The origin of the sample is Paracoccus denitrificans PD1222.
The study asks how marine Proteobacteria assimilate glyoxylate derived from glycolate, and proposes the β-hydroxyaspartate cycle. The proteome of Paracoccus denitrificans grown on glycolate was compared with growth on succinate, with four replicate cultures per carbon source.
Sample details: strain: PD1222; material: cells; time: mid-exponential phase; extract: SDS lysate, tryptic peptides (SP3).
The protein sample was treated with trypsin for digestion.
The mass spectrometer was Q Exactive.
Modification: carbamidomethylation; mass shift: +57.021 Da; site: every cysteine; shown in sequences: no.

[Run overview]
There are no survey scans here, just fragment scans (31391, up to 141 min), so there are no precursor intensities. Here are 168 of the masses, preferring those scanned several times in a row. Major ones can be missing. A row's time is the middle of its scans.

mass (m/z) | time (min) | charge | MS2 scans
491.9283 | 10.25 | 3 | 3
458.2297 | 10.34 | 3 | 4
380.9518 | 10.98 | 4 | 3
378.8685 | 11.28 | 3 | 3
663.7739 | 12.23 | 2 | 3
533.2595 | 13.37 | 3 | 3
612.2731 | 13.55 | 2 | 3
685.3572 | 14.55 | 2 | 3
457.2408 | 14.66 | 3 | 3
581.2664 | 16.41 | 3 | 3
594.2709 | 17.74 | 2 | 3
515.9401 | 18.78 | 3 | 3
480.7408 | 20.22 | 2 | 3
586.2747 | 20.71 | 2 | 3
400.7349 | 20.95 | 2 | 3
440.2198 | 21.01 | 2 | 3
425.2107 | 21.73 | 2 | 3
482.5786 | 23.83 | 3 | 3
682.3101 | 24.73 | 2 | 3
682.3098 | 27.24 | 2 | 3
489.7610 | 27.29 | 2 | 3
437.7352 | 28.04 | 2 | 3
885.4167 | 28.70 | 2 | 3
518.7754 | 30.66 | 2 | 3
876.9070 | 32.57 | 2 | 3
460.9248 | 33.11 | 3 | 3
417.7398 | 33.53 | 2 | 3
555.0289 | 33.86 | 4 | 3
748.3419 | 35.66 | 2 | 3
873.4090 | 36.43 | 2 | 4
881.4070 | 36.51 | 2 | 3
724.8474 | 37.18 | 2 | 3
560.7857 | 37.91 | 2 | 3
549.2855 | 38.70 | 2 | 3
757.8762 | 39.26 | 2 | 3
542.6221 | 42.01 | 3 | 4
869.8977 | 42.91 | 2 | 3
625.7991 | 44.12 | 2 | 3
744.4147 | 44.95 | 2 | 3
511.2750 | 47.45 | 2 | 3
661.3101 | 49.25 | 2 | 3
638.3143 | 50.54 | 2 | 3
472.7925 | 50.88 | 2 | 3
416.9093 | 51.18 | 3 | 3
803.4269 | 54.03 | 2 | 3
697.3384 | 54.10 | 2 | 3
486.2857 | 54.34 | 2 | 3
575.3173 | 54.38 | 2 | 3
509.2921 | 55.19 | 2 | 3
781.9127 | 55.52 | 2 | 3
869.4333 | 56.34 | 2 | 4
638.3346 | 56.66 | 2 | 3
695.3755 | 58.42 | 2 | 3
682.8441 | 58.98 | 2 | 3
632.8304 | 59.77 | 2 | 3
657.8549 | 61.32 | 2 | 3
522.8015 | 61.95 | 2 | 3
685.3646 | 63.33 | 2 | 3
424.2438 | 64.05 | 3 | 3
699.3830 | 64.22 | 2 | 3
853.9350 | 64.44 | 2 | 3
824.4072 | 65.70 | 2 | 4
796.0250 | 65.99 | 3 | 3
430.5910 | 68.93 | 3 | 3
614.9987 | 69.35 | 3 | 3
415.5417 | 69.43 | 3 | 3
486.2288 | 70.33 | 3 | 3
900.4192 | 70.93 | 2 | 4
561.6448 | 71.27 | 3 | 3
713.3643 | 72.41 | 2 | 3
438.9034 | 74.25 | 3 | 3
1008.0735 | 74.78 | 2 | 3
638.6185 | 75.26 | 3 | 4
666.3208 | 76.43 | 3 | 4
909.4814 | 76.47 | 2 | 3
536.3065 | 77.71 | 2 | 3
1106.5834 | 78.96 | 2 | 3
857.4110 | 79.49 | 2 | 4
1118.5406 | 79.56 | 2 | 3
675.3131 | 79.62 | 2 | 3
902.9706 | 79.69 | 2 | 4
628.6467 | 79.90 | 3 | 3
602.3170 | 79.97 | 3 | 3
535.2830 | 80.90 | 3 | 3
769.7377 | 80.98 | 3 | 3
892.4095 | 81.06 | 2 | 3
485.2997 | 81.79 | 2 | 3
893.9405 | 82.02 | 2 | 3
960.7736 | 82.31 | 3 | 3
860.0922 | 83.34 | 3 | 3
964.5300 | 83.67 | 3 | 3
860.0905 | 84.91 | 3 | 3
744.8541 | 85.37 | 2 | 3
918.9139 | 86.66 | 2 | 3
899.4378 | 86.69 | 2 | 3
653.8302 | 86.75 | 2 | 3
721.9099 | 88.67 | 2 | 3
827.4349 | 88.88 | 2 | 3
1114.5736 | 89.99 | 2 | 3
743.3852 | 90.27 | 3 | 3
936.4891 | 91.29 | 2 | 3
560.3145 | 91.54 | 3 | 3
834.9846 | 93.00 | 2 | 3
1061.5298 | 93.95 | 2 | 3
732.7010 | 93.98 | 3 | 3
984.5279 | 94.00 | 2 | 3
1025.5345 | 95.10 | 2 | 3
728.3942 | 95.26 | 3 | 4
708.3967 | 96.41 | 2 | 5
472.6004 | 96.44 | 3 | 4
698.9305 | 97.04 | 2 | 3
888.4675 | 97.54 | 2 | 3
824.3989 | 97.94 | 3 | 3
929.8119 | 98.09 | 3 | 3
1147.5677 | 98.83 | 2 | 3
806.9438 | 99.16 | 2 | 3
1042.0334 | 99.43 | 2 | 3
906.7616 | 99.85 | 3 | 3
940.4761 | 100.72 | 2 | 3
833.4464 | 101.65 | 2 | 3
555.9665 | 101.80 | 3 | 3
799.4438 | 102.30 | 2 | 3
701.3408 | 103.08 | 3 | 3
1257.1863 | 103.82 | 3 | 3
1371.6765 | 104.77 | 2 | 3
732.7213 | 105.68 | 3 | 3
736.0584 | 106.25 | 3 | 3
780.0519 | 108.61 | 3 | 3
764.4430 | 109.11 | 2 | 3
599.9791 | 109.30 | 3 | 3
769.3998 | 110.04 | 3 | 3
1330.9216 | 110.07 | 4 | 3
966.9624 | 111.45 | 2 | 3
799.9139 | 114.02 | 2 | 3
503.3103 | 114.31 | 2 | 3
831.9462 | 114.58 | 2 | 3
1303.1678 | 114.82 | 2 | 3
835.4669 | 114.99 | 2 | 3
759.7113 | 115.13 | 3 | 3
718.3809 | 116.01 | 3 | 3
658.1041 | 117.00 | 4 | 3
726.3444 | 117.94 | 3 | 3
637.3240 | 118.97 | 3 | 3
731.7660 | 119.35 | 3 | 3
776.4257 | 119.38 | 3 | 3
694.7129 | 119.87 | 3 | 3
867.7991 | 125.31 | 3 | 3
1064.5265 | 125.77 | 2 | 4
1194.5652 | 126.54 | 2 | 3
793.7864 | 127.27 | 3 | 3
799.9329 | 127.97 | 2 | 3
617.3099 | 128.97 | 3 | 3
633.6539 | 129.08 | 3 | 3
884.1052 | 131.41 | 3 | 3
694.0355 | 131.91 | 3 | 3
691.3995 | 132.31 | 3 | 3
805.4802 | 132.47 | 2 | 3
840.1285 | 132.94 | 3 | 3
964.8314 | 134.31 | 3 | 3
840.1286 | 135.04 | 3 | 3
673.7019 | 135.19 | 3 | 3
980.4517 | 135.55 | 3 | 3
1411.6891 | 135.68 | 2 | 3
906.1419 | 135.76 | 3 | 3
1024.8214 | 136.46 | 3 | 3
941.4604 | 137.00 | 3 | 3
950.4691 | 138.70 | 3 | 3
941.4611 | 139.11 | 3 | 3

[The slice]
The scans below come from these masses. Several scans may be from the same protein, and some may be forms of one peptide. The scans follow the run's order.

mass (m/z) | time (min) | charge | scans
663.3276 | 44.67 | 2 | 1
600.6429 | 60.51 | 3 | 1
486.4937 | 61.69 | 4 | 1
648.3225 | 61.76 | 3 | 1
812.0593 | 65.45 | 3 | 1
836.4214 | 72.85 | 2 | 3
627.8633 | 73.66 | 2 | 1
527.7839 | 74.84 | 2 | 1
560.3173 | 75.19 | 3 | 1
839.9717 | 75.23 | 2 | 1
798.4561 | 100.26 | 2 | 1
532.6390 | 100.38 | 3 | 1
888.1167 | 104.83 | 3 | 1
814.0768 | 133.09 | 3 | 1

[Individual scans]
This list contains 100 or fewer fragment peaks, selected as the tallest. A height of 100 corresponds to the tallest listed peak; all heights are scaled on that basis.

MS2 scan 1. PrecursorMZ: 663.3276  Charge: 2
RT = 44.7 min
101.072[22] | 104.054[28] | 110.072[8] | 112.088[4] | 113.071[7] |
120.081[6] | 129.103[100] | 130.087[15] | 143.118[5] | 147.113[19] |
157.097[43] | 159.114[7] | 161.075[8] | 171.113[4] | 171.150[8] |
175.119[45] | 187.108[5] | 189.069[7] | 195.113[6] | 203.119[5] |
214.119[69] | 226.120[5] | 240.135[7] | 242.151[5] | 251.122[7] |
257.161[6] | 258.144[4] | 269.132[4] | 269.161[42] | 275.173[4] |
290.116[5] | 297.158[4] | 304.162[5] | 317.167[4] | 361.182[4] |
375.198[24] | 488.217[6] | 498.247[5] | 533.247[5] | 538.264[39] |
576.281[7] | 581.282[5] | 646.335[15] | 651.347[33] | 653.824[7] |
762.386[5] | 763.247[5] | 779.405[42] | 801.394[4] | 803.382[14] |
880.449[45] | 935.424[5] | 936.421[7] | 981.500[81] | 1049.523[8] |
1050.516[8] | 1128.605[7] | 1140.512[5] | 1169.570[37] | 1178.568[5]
What each peak is:
175.12 y1 +R
304.16 y2 +E
375.20 y3 +A
538.26 y4 +Y
651.35 y5 +I
779.41 y6 +Q
880.45 y7 +T
981.50 y8 +T
1169.57 y10 +GM
157.10 b2 +GV
214.12 b3 +G
762.39 y6-NH3
576.28 y10-H2O 2+
129.10 a2
161.08 GM-CO internal
189.07 GM internal
242.15 QI internal
290.12 GMT internal
101.07 Q immonium
104.05 M immonium
112.09 R-NH3 immonium
Proposed sequence: GVGMTTQIYAER
Reliability: confident, 99%
Close rivals: nothing close
Source protein: 4-aminobutyrate aminotransferase apoenzyme (Pden_2338, A1B4I5)

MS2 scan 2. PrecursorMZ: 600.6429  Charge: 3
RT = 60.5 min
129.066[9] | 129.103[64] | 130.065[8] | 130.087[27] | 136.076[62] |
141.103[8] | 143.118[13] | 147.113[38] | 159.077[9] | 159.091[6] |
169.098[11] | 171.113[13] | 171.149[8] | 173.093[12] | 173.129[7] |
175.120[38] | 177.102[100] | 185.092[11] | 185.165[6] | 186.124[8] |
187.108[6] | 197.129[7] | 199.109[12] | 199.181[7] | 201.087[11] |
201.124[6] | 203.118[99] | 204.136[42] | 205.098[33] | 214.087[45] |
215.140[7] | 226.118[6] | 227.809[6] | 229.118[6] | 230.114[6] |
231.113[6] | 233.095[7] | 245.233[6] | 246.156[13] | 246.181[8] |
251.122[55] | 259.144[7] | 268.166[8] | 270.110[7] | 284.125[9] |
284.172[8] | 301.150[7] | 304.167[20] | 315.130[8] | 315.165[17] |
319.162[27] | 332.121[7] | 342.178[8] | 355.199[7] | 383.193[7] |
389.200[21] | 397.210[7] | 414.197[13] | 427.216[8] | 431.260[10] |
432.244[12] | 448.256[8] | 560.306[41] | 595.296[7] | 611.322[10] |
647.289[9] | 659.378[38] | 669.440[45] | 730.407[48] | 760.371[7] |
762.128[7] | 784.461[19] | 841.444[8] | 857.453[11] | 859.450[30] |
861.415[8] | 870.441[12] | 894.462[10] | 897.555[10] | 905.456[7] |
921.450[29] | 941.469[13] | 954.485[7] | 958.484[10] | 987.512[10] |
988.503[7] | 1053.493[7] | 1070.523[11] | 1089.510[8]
What each peak is:
147.11 y1 +K
246.18 y2 +V
431.26 y4 +NA
560.31 y5 +E
659.38 y6 +V
730.41 y7 +A
859.45 y8 +E
987.51 y10 +GA
595.30 y12 2+ +TT
448.26 b4
611.32 b5 +Y
870.44 b8 +TTG
941.47 b9 +A
1070.52 b10 +E
129.10 y1-H2O
130.09 y1-NH3
841.44 y8-H2O
427.22 b8-NH3 2+
1053.49 b10-NH3
230.11 TGA internal
315.13 ENA internal
414.20 AVEN internal
136.08 Y immonium
Proposed sequence: KTAFYTTGAEAVENAVK
Reliability: confident, 99%
Close rivals: nothing close
Source protein: 4-aminobutyrate aminotransferase apoenzyme (Pden_2338, A1B4I5)

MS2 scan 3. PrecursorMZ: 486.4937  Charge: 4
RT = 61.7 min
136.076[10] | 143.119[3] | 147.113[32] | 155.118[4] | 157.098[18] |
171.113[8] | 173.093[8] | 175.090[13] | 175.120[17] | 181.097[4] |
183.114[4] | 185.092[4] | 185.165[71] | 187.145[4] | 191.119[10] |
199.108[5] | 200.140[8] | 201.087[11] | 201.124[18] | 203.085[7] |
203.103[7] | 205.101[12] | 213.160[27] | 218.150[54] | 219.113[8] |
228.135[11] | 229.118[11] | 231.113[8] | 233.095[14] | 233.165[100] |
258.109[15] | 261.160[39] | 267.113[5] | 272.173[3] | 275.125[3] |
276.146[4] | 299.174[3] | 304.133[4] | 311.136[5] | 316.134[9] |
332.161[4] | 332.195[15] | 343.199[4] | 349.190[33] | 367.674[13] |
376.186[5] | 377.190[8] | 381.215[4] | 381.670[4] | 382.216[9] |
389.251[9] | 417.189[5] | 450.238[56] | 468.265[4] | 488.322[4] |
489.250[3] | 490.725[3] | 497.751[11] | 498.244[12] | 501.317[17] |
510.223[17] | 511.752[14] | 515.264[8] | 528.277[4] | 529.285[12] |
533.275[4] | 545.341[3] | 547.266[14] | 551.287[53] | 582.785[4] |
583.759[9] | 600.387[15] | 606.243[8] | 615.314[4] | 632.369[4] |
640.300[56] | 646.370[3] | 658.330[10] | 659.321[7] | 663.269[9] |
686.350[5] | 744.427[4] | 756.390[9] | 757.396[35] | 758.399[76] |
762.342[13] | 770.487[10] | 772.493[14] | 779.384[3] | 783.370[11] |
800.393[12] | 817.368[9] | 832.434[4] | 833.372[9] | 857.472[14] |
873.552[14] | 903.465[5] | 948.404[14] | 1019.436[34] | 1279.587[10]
What each peak is:
147.11 y1 +K
218.15 y2 +A
349.19 y3 +M
450.24 y4 +T
551.29 y5 +T
276.15 y5 2+
261.16 b2 +LF
332.20 b3 +A
511.75 b9 2+
547.27 b10 2+ +A
582.79 b11 2+ +A
1279.59 b12 +D
640.30 b12 2+
200.14 y2-H2O
201.12 y2-NH3
332.16 y3-NH3
533.28 y5-H2O
903.47 y9-H2O
233.17 a2
228.14 GVA internal
258.11 AAD internal
299.17 GVAA internal
304.13 TMA internal
Proposed sequence: LFAMEHHGVAADLTTMAK
Reliability: confident, 99%
Close rivals: nothing close
Source protein: 4-aminobutyrate aminotransferase apoenzyme (Pden_2338, A1B4I5)

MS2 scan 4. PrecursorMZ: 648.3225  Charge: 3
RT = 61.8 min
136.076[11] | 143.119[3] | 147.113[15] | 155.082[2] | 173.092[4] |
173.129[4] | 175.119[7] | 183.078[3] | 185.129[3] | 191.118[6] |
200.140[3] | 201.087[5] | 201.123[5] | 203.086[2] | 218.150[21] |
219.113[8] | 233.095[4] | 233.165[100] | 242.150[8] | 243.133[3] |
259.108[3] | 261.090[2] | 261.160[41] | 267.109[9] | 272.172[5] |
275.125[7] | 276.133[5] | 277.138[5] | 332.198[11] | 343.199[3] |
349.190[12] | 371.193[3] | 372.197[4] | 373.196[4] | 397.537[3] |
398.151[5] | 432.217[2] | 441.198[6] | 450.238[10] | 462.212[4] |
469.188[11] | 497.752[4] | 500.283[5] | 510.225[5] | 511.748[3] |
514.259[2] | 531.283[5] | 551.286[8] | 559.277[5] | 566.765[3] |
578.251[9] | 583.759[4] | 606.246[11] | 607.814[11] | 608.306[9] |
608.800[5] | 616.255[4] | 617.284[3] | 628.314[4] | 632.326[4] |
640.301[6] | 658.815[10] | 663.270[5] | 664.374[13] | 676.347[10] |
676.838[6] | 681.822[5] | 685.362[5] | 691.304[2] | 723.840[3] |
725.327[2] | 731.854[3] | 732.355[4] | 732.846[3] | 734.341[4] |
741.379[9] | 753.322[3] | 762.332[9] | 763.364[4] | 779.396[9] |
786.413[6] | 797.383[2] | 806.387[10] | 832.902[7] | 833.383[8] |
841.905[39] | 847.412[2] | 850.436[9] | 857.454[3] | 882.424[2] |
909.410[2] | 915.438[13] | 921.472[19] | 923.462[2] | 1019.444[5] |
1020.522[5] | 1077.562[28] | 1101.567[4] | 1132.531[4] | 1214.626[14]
Same neutral mass as scan 3, in a different charge state and at about the same time. Recurring here: that scan's b3, b9 2+, b12 2+, y1, y2, y3, y4 and y5.
What each peak is:
147.11 y1 +K
218.15 y2 +A
349.19 y3 +M
450.24 y4 +T
551.29 y5 +T
664.37 y6 +L
779.40 y7 +D
850.44 y8 +A
921.47 y9 +A
1077.56 y11 +GV
1214.63 y12 +H
607.81 y12 2+
676.35 y13 2+ +H
806.39 y15 2+ +ME
841.91 y16 2+ +A
915.44 y17 2+ +F
261.16 b2 +LF
332.20 b3 +A
462.21 b8 2+
511.75 b9 2+ +V
640.30 b12 2+ +AAD
200.14 y2-H2O
201.12 y2-NH3
731.85 y14-H2O 2+
732.36 y14-NH3 2+
797.38 y15-H2O 2+
832.90 y16-H2O 2+
233.17 a2
191.12 FA-CO internal
203.09 AM internal
219.11 FA internal
233.10 TM internal
242.15 VAA internal
261.09 ME internal
267.11 EH internal
275.13 HH internal
371.19 AADL internal
398.15 MEH internal
469.19 AMEH internal
Proposed sequence: LFAMEHHGVAADLTTMAK
Reliability: confident, 99%
Close rivals: nothing close
Source protein: 4-aminobutyrate aminotransferase apoenzyme (Pden_2338, A1B4I5)

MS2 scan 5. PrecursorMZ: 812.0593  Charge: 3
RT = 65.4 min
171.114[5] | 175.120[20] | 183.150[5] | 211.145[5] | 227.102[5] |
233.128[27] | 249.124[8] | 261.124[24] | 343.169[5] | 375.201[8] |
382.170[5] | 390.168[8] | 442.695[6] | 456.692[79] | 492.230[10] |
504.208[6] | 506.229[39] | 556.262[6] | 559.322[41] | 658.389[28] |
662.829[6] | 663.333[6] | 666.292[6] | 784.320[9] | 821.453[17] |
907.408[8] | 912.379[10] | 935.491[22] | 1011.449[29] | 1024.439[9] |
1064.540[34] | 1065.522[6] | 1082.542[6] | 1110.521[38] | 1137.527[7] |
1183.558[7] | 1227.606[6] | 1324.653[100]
What each peak is:
175.12 y1 +R
375.20 y3 +AE
559.32 y5 +AL
658.39 y6 +V
821.45 y7 +Y
935.49 y8 +N
1064.54 y9 +E
1227.61 y10 +Y
1324.65 y11 +P
662.83 y11 2+
249.12 b2 +FT
784.32 b6
912.38 b7 +Q
456.69 b7 2+
1011.45 b8 +V
506.23 b8 2+
1110.52 b9 +V
171.11 VA internal
233.13 PY-CO internal
261.12 PY internal
390.17 PYE internal
504.21 PYEN internal
663.33 y11 2+ 13C
Proposed sequence: FTHTCHQVVPYENYVALAER
Reliability: confident, 99%
Close rivals: nothing close
Source protein: 4-aminobutyrate aminotransferase apoenzyme (Pden_2338, A1B4I5)

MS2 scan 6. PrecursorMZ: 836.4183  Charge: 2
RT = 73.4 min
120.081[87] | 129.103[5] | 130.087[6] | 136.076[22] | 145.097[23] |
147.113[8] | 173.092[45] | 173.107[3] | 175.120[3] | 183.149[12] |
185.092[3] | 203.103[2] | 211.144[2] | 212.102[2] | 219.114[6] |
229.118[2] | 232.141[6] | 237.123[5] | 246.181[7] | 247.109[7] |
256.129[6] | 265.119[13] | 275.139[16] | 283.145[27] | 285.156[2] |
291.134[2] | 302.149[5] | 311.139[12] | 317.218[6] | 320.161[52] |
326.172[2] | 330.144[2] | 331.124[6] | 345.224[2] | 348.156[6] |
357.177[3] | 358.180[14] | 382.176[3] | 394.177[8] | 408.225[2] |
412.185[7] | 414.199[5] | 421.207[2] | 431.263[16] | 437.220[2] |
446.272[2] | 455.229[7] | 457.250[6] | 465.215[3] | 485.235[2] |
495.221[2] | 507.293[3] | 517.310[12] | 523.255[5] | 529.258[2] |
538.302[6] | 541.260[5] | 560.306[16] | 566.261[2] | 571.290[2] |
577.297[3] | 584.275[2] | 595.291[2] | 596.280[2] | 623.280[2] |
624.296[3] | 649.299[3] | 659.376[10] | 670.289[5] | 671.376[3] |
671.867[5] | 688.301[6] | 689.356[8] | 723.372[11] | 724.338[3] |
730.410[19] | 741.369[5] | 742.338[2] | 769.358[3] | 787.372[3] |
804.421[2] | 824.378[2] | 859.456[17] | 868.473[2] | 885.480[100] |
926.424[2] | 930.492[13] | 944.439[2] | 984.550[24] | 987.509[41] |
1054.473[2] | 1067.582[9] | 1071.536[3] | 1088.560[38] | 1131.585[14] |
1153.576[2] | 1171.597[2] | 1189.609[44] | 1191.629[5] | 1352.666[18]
Compared with scan 2, the neutral mass is about 128.08 Da lighter. Recurring here: scan 2's y1, y2, y4, y5, y6, y7, y8 and y10. Shifted by that mass: scan 2's b8 to 742.34 (b7 here).
What each peak is:
147.11 y1 +K
246.18 y2 +V
317.22 y3 +A
431.26 y4 +N
560.31 y5 +E
659.38 y6 +V
730.41 y7 +A
859.46 y8 +E
930.49 y9 +A
987.51 y10 +G
1088.56 y11 +T
1189.61 y12 +T
1352.67 y13 +Y
173.09 b2 +TA
320.16 b3 +F
584.28 b5 +YT
742.34 b7 +TG
129.10 y1-H2O
130.09 y1-NH3
1071.54 y11-NH3
1171.60 y12-H2O
741.37 y14-H2O 2+
302.15 b3-H2O
465.22 b4-H2O
566.26 b5-H2O
724.34 b7-H2O
145.10 a2
185.09 TT-H2O internal
203.10 TT internal
219.11 AF internal
229.12 VE internal
237.12 YT-CO internal
247.11 YT-H2O internal
265.12 YT internal
283.15 FY-CO internal
285.16 NAV internal
311.14 FY internal
382.18 AFY internal
394.18 FYT-H2O internal
412.19 FYT internal
414.20 AVEN internal
120.08 F immonium
136.08 Y immonium
Proposed sequence: TAFYTTGAEAVENAVK
Reliability: confident, 99%
Close rivals: nothing close
Source protein: 4-aminobutyrate aminotransferase apoenzyme (Pden_2338, A1B4I5)
Looks chimeric with: DTGGPIM[Oxidation]VPVGDATLGR/2 at m/z 836.42, with y1 175.12, y2 232.14, b4 331.12, y3 345.22, y4 446.27, y5 517.31, b6 541.26, b7 688.30, y7 689.36, b8 787.37, y9 885.48, y10 984.55, y11 1131.59

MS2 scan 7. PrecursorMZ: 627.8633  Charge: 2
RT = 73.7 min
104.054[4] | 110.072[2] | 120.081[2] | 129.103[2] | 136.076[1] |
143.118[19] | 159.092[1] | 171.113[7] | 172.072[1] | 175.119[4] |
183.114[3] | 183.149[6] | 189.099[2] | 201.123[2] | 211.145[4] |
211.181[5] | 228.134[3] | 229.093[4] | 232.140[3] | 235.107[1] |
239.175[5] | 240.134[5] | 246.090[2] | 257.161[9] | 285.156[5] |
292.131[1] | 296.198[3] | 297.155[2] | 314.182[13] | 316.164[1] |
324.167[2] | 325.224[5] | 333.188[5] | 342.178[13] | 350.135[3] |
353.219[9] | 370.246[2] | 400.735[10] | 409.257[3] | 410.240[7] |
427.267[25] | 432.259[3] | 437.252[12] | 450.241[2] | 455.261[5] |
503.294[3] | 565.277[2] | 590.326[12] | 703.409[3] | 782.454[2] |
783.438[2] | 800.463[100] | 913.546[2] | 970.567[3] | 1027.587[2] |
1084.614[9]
What each peak is:
175.12 y1 +R
232.14 y2 +G
333.19 y3 +T
432.26 y4 +V
503.29 y5 +A
590.33 y6 +S
703.41 y7 +I
800.46 y8 +P
400.74 y8 2+
913.55 y9 +L
970.57 y10 +G
1027.59 y11 +G
1084.61 y12 +G
171.11 b2 +GL
228.13 b3 +G
285.16 b4 +G
342.18 b5 +G
455.26 b6 +L
316.16 y3-NH3
782.45 y8-H2O
783.44 y8-NH3
324.17 b5-H2O
437.25 b6-H2O
143.12 a2
257.16 a4
314.18 a5
427.27 a6
172.07 GGG internal
183.11 IS-H2O internal
183.15 LP-CO internal
201.12 IS internal
211.15 LP internal
Proposed sequence: GLGGGLPISAVTGR
Reliability: confident, 99%
Close rivals: nothing close
Source protein: 4-aminobutyrate aminotransferase apoenzyme (Pden_2338, A1B4I5)

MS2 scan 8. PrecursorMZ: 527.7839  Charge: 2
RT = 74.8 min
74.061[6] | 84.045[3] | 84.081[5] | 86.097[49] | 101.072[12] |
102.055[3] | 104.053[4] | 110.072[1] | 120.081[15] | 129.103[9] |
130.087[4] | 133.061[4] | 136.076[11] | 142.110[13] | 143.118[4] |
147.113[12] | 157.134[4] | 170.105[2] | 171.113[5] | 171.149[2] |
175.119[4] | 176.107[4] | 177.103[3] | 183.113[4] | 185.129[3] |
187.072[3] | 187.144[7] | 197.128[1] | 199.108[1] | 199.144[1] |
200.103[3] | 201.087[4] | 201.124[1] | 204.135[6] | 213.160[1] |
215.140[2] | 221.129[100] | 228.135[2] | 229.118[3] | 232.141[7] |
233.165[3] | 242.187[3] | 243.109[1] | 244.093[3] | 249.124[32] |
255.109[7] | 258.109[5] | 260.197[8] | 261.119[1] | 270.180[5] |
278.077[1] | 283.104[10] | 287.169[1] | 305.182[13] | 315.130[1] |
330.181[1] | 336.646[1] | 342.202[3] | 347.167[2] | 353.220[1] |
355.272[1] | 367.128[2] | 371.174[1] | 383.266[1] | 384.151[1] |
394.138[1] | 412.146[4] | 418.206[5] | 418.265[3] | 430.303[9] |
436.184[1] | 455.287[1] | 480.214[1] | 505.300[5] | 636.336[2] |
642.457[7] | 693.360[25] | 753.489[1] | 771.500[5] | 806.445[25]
What each peak is:
147.11 y1 +K
204.14 y2 +G
305.18 y3 +T
418.27 y4 +L
505.30 y5 +S
636.34 y6 +M
693.36 y7 +G
806.45 y8 +L
249.12 b2 +TF
129.10 y1-H2O
130.09 y1-NH3
287.17 y3-H2O
74.06 a1
221.13 a2
143.12 LG-CO internal
171.11 LG internal
183.11 SL-H2O internal
187.14 LT-CO internal
197.13 LT-H2O internal
201.12 SL internal
215.14 LT internal
84.08 K-NH3 immonium
86.10 L/I immonium
104.05 M immonium
120.08 F immonium
Proposed sequence: TFLGMSLTGK
Reliability: confident, 99%
Close rivals: nothing close
Source protein: 4-aminobutyrate aminotransferase apoenzyme (Pden_2338, A1B4I5)

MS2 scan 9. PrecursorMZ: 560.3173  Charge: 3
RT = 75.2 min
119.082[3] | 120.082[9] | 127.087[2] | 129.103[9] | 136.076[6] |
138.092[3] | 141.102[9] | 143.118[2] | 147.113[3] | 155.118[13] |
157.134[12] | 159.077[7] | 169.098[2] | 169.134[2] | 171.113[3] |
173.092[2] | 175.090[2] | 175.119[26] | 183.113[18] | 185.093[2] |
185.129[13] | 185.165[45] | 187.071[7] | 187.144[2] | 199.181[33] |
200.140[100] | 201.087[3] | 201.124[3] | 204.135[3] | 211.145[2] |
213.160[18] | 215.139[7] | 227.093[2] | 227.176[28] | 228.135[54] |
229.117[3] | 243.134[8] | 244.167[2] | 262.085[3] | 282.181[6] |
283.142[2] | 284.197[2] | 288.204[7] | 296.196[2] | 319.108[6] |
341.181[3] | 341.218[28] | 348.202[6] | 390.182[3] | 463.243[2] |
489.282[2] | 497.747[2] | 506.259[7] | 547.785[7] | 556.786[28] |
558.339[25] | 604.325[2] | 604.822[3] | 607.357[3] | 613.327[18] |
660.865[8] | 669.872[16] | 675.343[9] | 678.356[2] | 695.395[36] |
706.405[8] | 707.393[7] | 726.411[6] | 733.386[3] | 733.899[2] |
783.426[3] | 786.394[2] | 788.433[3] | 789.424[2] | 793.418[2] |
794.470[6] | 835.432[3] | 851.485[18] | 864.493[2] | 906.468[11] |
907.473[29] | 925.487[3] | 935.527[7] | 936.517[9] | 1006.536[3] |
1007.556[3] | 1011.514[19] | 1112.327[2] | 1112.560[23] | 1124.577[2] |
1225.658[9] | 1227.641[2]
What each peak is:
175.12 y1 +R
288.20 y2 +I
558.34 y5 +GNV
695.40 y6 +H
348.20 y6 2+
794.47 y7 +V
851.49 y8 +G
1011.51 y9 +C
506.26 y9 2+
1112.56 y10 +T
556.79 y10 2+
1225.66 y11 +L
613.33 y11 2+
669.87 y12 2+ +L
726.41 y13 2+ +I
228.14 b2 +NL
341.22 b3 +I
497.75 y9-NH3 2+
547.79 y10-H2O 2+
604.33 y11-H2O 2+
660.87 y12-H2O 2+
200.14 a2
185.17 VI-CO internal
187.14 LT-CO internal
199.18 LI-CO internal
213.16 VI internal
215.14 LT internal
227.18 LI internal
262.09 TC internal
319.11 TCG internal
604.82 y11-H2O 2+ 13C
Proposed sequence: NLILLTCGVHGNVIR
Reliability: confident, 99%
Close rivals: nothing close
Source protein: 4-aminobutyrate aminotransferase apoenzyme (Pden_2338, A1B4I5)

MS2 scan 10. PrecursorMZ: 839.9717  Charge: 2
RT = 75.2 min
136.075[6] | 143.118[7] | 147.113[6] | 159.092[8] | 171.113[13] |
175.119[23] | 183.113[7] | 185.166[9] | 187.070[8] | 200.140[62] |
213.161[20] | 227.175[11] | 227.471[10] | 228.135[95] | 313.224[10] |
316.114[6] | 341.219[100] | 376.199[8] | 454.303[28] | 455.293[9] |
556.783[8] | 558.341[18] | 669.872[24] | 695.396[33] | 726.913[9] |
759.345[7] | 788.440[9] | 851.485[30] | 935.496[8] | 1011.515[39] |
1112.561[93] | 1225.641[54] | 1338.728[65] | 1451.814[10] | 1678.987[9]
Same neutral mass as scan 9, in a different charge state and at about the same time. Shared peaks include that scan's y5, y6, y8, y9, y10, y10 2+, y11 and y12 2+.
What each peak is:
175.12 y1 +R
558.34 y5
695.40 y6 +H
851.49 y8 +GV
1011.52 y9 +C
1112.56 y10 +T
556.78 y10 2+
1225.64 y11 +L
1338.73 y12 +L
669.87 y12 2+
1451.81 y13 +I
228.14 b2 +NL
341.22 b3 +I
454.30 b4 +L
200.14 a2
313.22 a3
185.17 VI-CO internal
213.16 VI internal
227.18 LI internal
Proposed sequence: NLILLTCGVHGNVIR
Reliability: confident, 99%
Close rivals: nothing close
Source protein: 4-aminobutyrate aminotransferase apoenzyme (Pden_2338, A1B4I5)

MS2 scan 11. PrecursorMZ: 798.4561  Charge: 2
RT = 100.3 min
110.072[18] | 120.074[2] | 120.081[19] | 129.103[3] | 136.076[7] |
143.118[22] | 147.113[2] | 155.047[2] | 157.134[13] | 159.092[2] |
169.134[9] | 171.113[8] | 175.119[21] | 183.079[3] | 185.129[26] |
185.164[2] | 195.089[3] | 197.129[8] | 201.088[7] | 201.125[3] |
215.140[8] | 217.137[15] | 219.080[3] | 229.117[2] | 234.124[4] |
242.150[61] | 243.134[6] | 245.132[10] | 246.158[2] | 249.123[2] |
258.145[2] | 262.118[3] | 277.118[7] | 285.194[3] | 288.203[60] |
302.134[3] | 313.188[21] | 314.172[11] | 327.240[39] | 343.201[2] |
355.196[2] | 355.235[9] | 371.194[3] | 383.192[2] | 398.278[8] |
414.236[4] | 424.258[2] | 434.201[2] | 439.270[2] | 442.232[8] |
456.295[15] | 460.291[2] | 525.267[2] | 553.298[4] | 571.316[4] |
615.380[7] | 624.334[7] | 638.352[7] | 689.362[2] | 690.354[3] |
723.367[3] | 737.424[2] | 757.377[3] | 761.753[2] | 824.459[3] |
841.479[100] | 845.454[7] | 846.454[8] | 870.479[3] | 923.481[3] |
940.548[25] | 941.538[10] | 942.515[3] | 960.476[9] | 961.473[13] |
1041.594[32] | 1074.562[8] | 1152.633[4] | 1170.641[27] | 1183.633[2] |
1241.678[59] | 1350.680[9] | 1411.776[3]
What each peak is:
175.12 y1 +R
288.20 y2 +I
615.38 y5 +IVD
841.48 y7 +PE
940.55 y8 +V
1041.59 y9 +T
1170.64 y10 +E
1241.68 y11 +A
1411.78 y13 +GI
185.13 b2 +LA
242.15 b3 +G
355.24 b4 +I
824.46 y7-NH3
1152.63 y10-H2O
638.35 b7-H2O
737.42 b8-H2O
157.13 a2
327.24 a4
143.12 GI-CO internal
169.13 VP-CO internal
171.11 GI internal
183.08 AE-H2O internal
197.13 VP internal
201.09 AE internal
201.13 TV internal
215.14 EI-CO internal
229.12 DI internal
243.13 EI internal
302.13 AET internal
313.19 AGIA internal
314.17 IAE internal
371.19 GIAE internal
Proposed sequence: LAGIAETVPEIVDIR
Reliability: confident, 99%
Close rivals: nothing close
Source protein: 4-aminobutyrate aminotransferase apoenzyme (Pden_2338, A1B4I5)

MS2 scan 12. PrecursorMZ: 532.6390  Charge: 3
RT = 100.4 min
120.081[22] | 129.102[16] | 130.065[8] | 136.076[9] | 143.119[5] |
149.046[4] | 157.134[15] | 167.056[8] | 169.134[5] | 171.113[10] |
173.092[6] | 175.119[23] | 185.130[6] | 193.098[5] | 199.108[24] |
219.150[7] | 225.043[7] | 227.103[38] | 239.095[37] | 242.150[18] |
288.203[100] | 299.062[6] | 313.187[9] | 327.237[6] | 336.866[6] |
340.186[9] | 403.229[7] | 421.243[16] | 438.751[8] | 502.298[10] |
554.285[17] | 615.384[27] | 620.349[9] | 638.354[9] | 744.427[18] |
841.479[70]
Same neutral mass as scan 11, in a different charge state and at about the same time. Recurring here: scan 11's b2, b3, y1, y2, y5 and y7.
What each peak is:
175.12 y1 +R
288.20 y2 +I
403.23 y3 +D
502.30 y4 +V
615.38 y5 +I
744.43 y6 +E
841.48 y7 +P
421.24 y7 2+
185.13 b2 +LA
242.15 b3 +G
638.35 b7-H2O
157.13 a2
143.12 GI-CO internal
171.11 GI internal
199.11 PE-CO internal
227.10 PE internal
313.19 AGIA internal
340.19 PEI internal
554.29 PEIVD internal
Proposed sequence: LAGIAETVPEIVDIR
Reliability: confident, 99%
Close rivals: nothing close
Source protein: 4-aminobutyrate aminotransferase apoenzyme (Pden_2338, A1B4I5)

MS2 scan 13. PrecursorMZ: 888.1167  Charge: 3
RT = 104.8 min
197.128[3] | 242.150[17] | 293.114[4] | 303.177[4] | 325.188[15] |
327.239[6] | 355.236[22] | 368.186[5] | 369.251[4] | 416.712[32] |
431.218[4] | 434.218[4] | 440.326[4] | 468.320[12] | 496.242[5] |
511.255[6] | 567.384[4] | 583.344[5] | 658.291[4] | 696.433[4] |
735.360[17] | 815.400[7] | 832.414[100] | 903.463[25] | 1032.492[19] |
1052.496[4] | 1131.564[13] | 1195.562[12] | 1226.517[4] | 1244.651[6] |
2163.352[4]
What each peak is:
303.18 y2 +QR
434.22 y3 +M
735.36 y6 +PGF
368.19 y6 2+
832.41 y7 +P
416.71 y7 2+
903.46 y8 +A
1032.49 y9 +E
1195.56 y10 +Y
242.15 b3 +VAA
355.24 b4 +I
468.32 b5 +I
567.38 b6 +V
696.43 b7 +E
815.40 y7-NH3
327.24 a4
440.33 a5
197.13 PV internal
293.11 YE internal
325.19 PVQ internal
369.25 AAII internal
511.26 PVQGE internal
Proposed sequence: VAAIIVEPVQGEGGFYEAPPGFMQR
Reliability: confident, 99%
Close rivals: nothing close
Source protein: 4-aminobutyrate aminotransferase apoenzyme (Pden_2338, A1B4I5)

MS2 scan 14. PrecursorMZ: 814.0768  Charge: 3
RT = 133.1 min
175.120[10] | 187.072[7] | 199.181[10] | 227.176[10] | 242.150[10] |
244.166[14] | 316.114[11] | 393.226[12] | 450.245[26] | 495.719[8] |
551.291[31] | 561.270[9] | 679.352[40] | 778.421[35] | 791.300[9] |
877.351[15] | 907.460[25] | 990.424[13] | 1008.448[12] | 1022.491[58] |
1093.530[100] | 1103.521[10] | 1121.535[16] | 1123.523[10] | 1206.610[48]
What each peak is:
175.12 y1 +R
393.23 y3 +FA
450.25 y4 +G
551.29 y5 +T
679.35 y6 +Q
778.42 y7 +V
907.46 y8 +E
1022.49 y9 +D
1093.53 y10 +A
1206.61 y11 +I
242.15 b2 +QI
1008.45 b8
1121.54 b9 +L
791.30 b6-NH3
877.35 b7-H2O
990.42 b8-H2O
1103.52 b9-H2O
187.07 AD internal
199.18 IL-CO internal
227.18 IL internal
316.11 ADE internal
Proposed sequence: QICDQYSILLIADEVQTGFAR
Reliability: confident, 99%
Close rivals: nothing close
Source protein: 4-aminobutyrate aminotransferase apoenzyme (Pden_2338, A1B4I5)

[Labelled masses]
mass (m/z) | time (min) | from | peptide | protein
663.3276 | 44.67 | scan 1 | GVGMTTQIYAER | 4-aminobutyrate aminotransferase apoenzyme (A1B4I5)
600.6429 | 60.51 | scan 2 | KTAFYTTGAEAVENAVK | 4-aminobutyrate aminotransferase apoenzyme (A1B4I5)
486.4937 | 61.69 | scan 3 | LFAMEHHGVAADLTTMAK | 4-aminobutyrate aminotransferase apoenzyme (A1B4I5)
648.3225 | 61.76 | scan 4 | LFAMEHHGVAADLTTMAK | 4-aminobutyrate aminotransferase apoenzyme (A1B4I5)
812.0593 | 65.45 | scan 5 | FTHTCHQVVPYENYVALAER | 4-aminobutyrate aminotransferase apoenzyme (A1B4I5)
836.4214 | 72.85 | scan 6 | TAFYTTGAEAVENAVK | 4-aminobutyrate aminotransferase apoenzyme (A1B4I5)
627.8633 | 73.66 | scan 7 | GLGGGLPISAVTGR | 4-aminobutyrate aminotransferase apoenzyme (A1B4I5)
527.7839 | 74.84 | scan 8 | TFLGMSLTGK | 4-aminobutyrate aminotransferase apoenzyme (A1B4I5)
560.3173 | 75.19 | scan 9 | NLILLTCGVHGNVIR | 4-aminobutyrate aminotransferase apoenzyme (A1B4I5)
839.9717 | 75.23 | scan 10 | NLILLTCGVHGNVIR | 4-aminobutyrate aminotransferase apoenzyme (A1B4I5)
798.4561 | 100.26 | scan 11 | LAGIAETVPEIVDIR | 4-aminobutyrate aminotransferase apoenzyme (A1B4I5)
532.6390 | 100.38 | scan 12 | LAGIAETVPEIVDIR | 4-aminobutyrate aminotransferase apoenzyme (A1B4I5)
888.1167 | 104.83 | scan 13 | VAAIIVEPVQGEGGFYEAPPGFMQR | 4-aminobutyrate aminotransferase apoenzyme (A1B4I5)
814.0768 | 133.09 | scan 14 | QICDQYSILLIADEVQTGFAR | 4-aminobutyrate aminotransferase apoenzyme (A1B4I5)

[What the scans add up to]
- Scans 1, 2, 3, 4, 5, 6, 7, 8, 9, 10, 11, 12, 13 and 14: 11 peptides of 4-aminobutyrate aminotransferase apoenzyme (Pden_2338, A1B4I5). These scans cover residues 15-26, 70-89, 101-117, 139-148, 197-221, 224-244, 248-279, 332-346 and 380-394 of its 422 residues.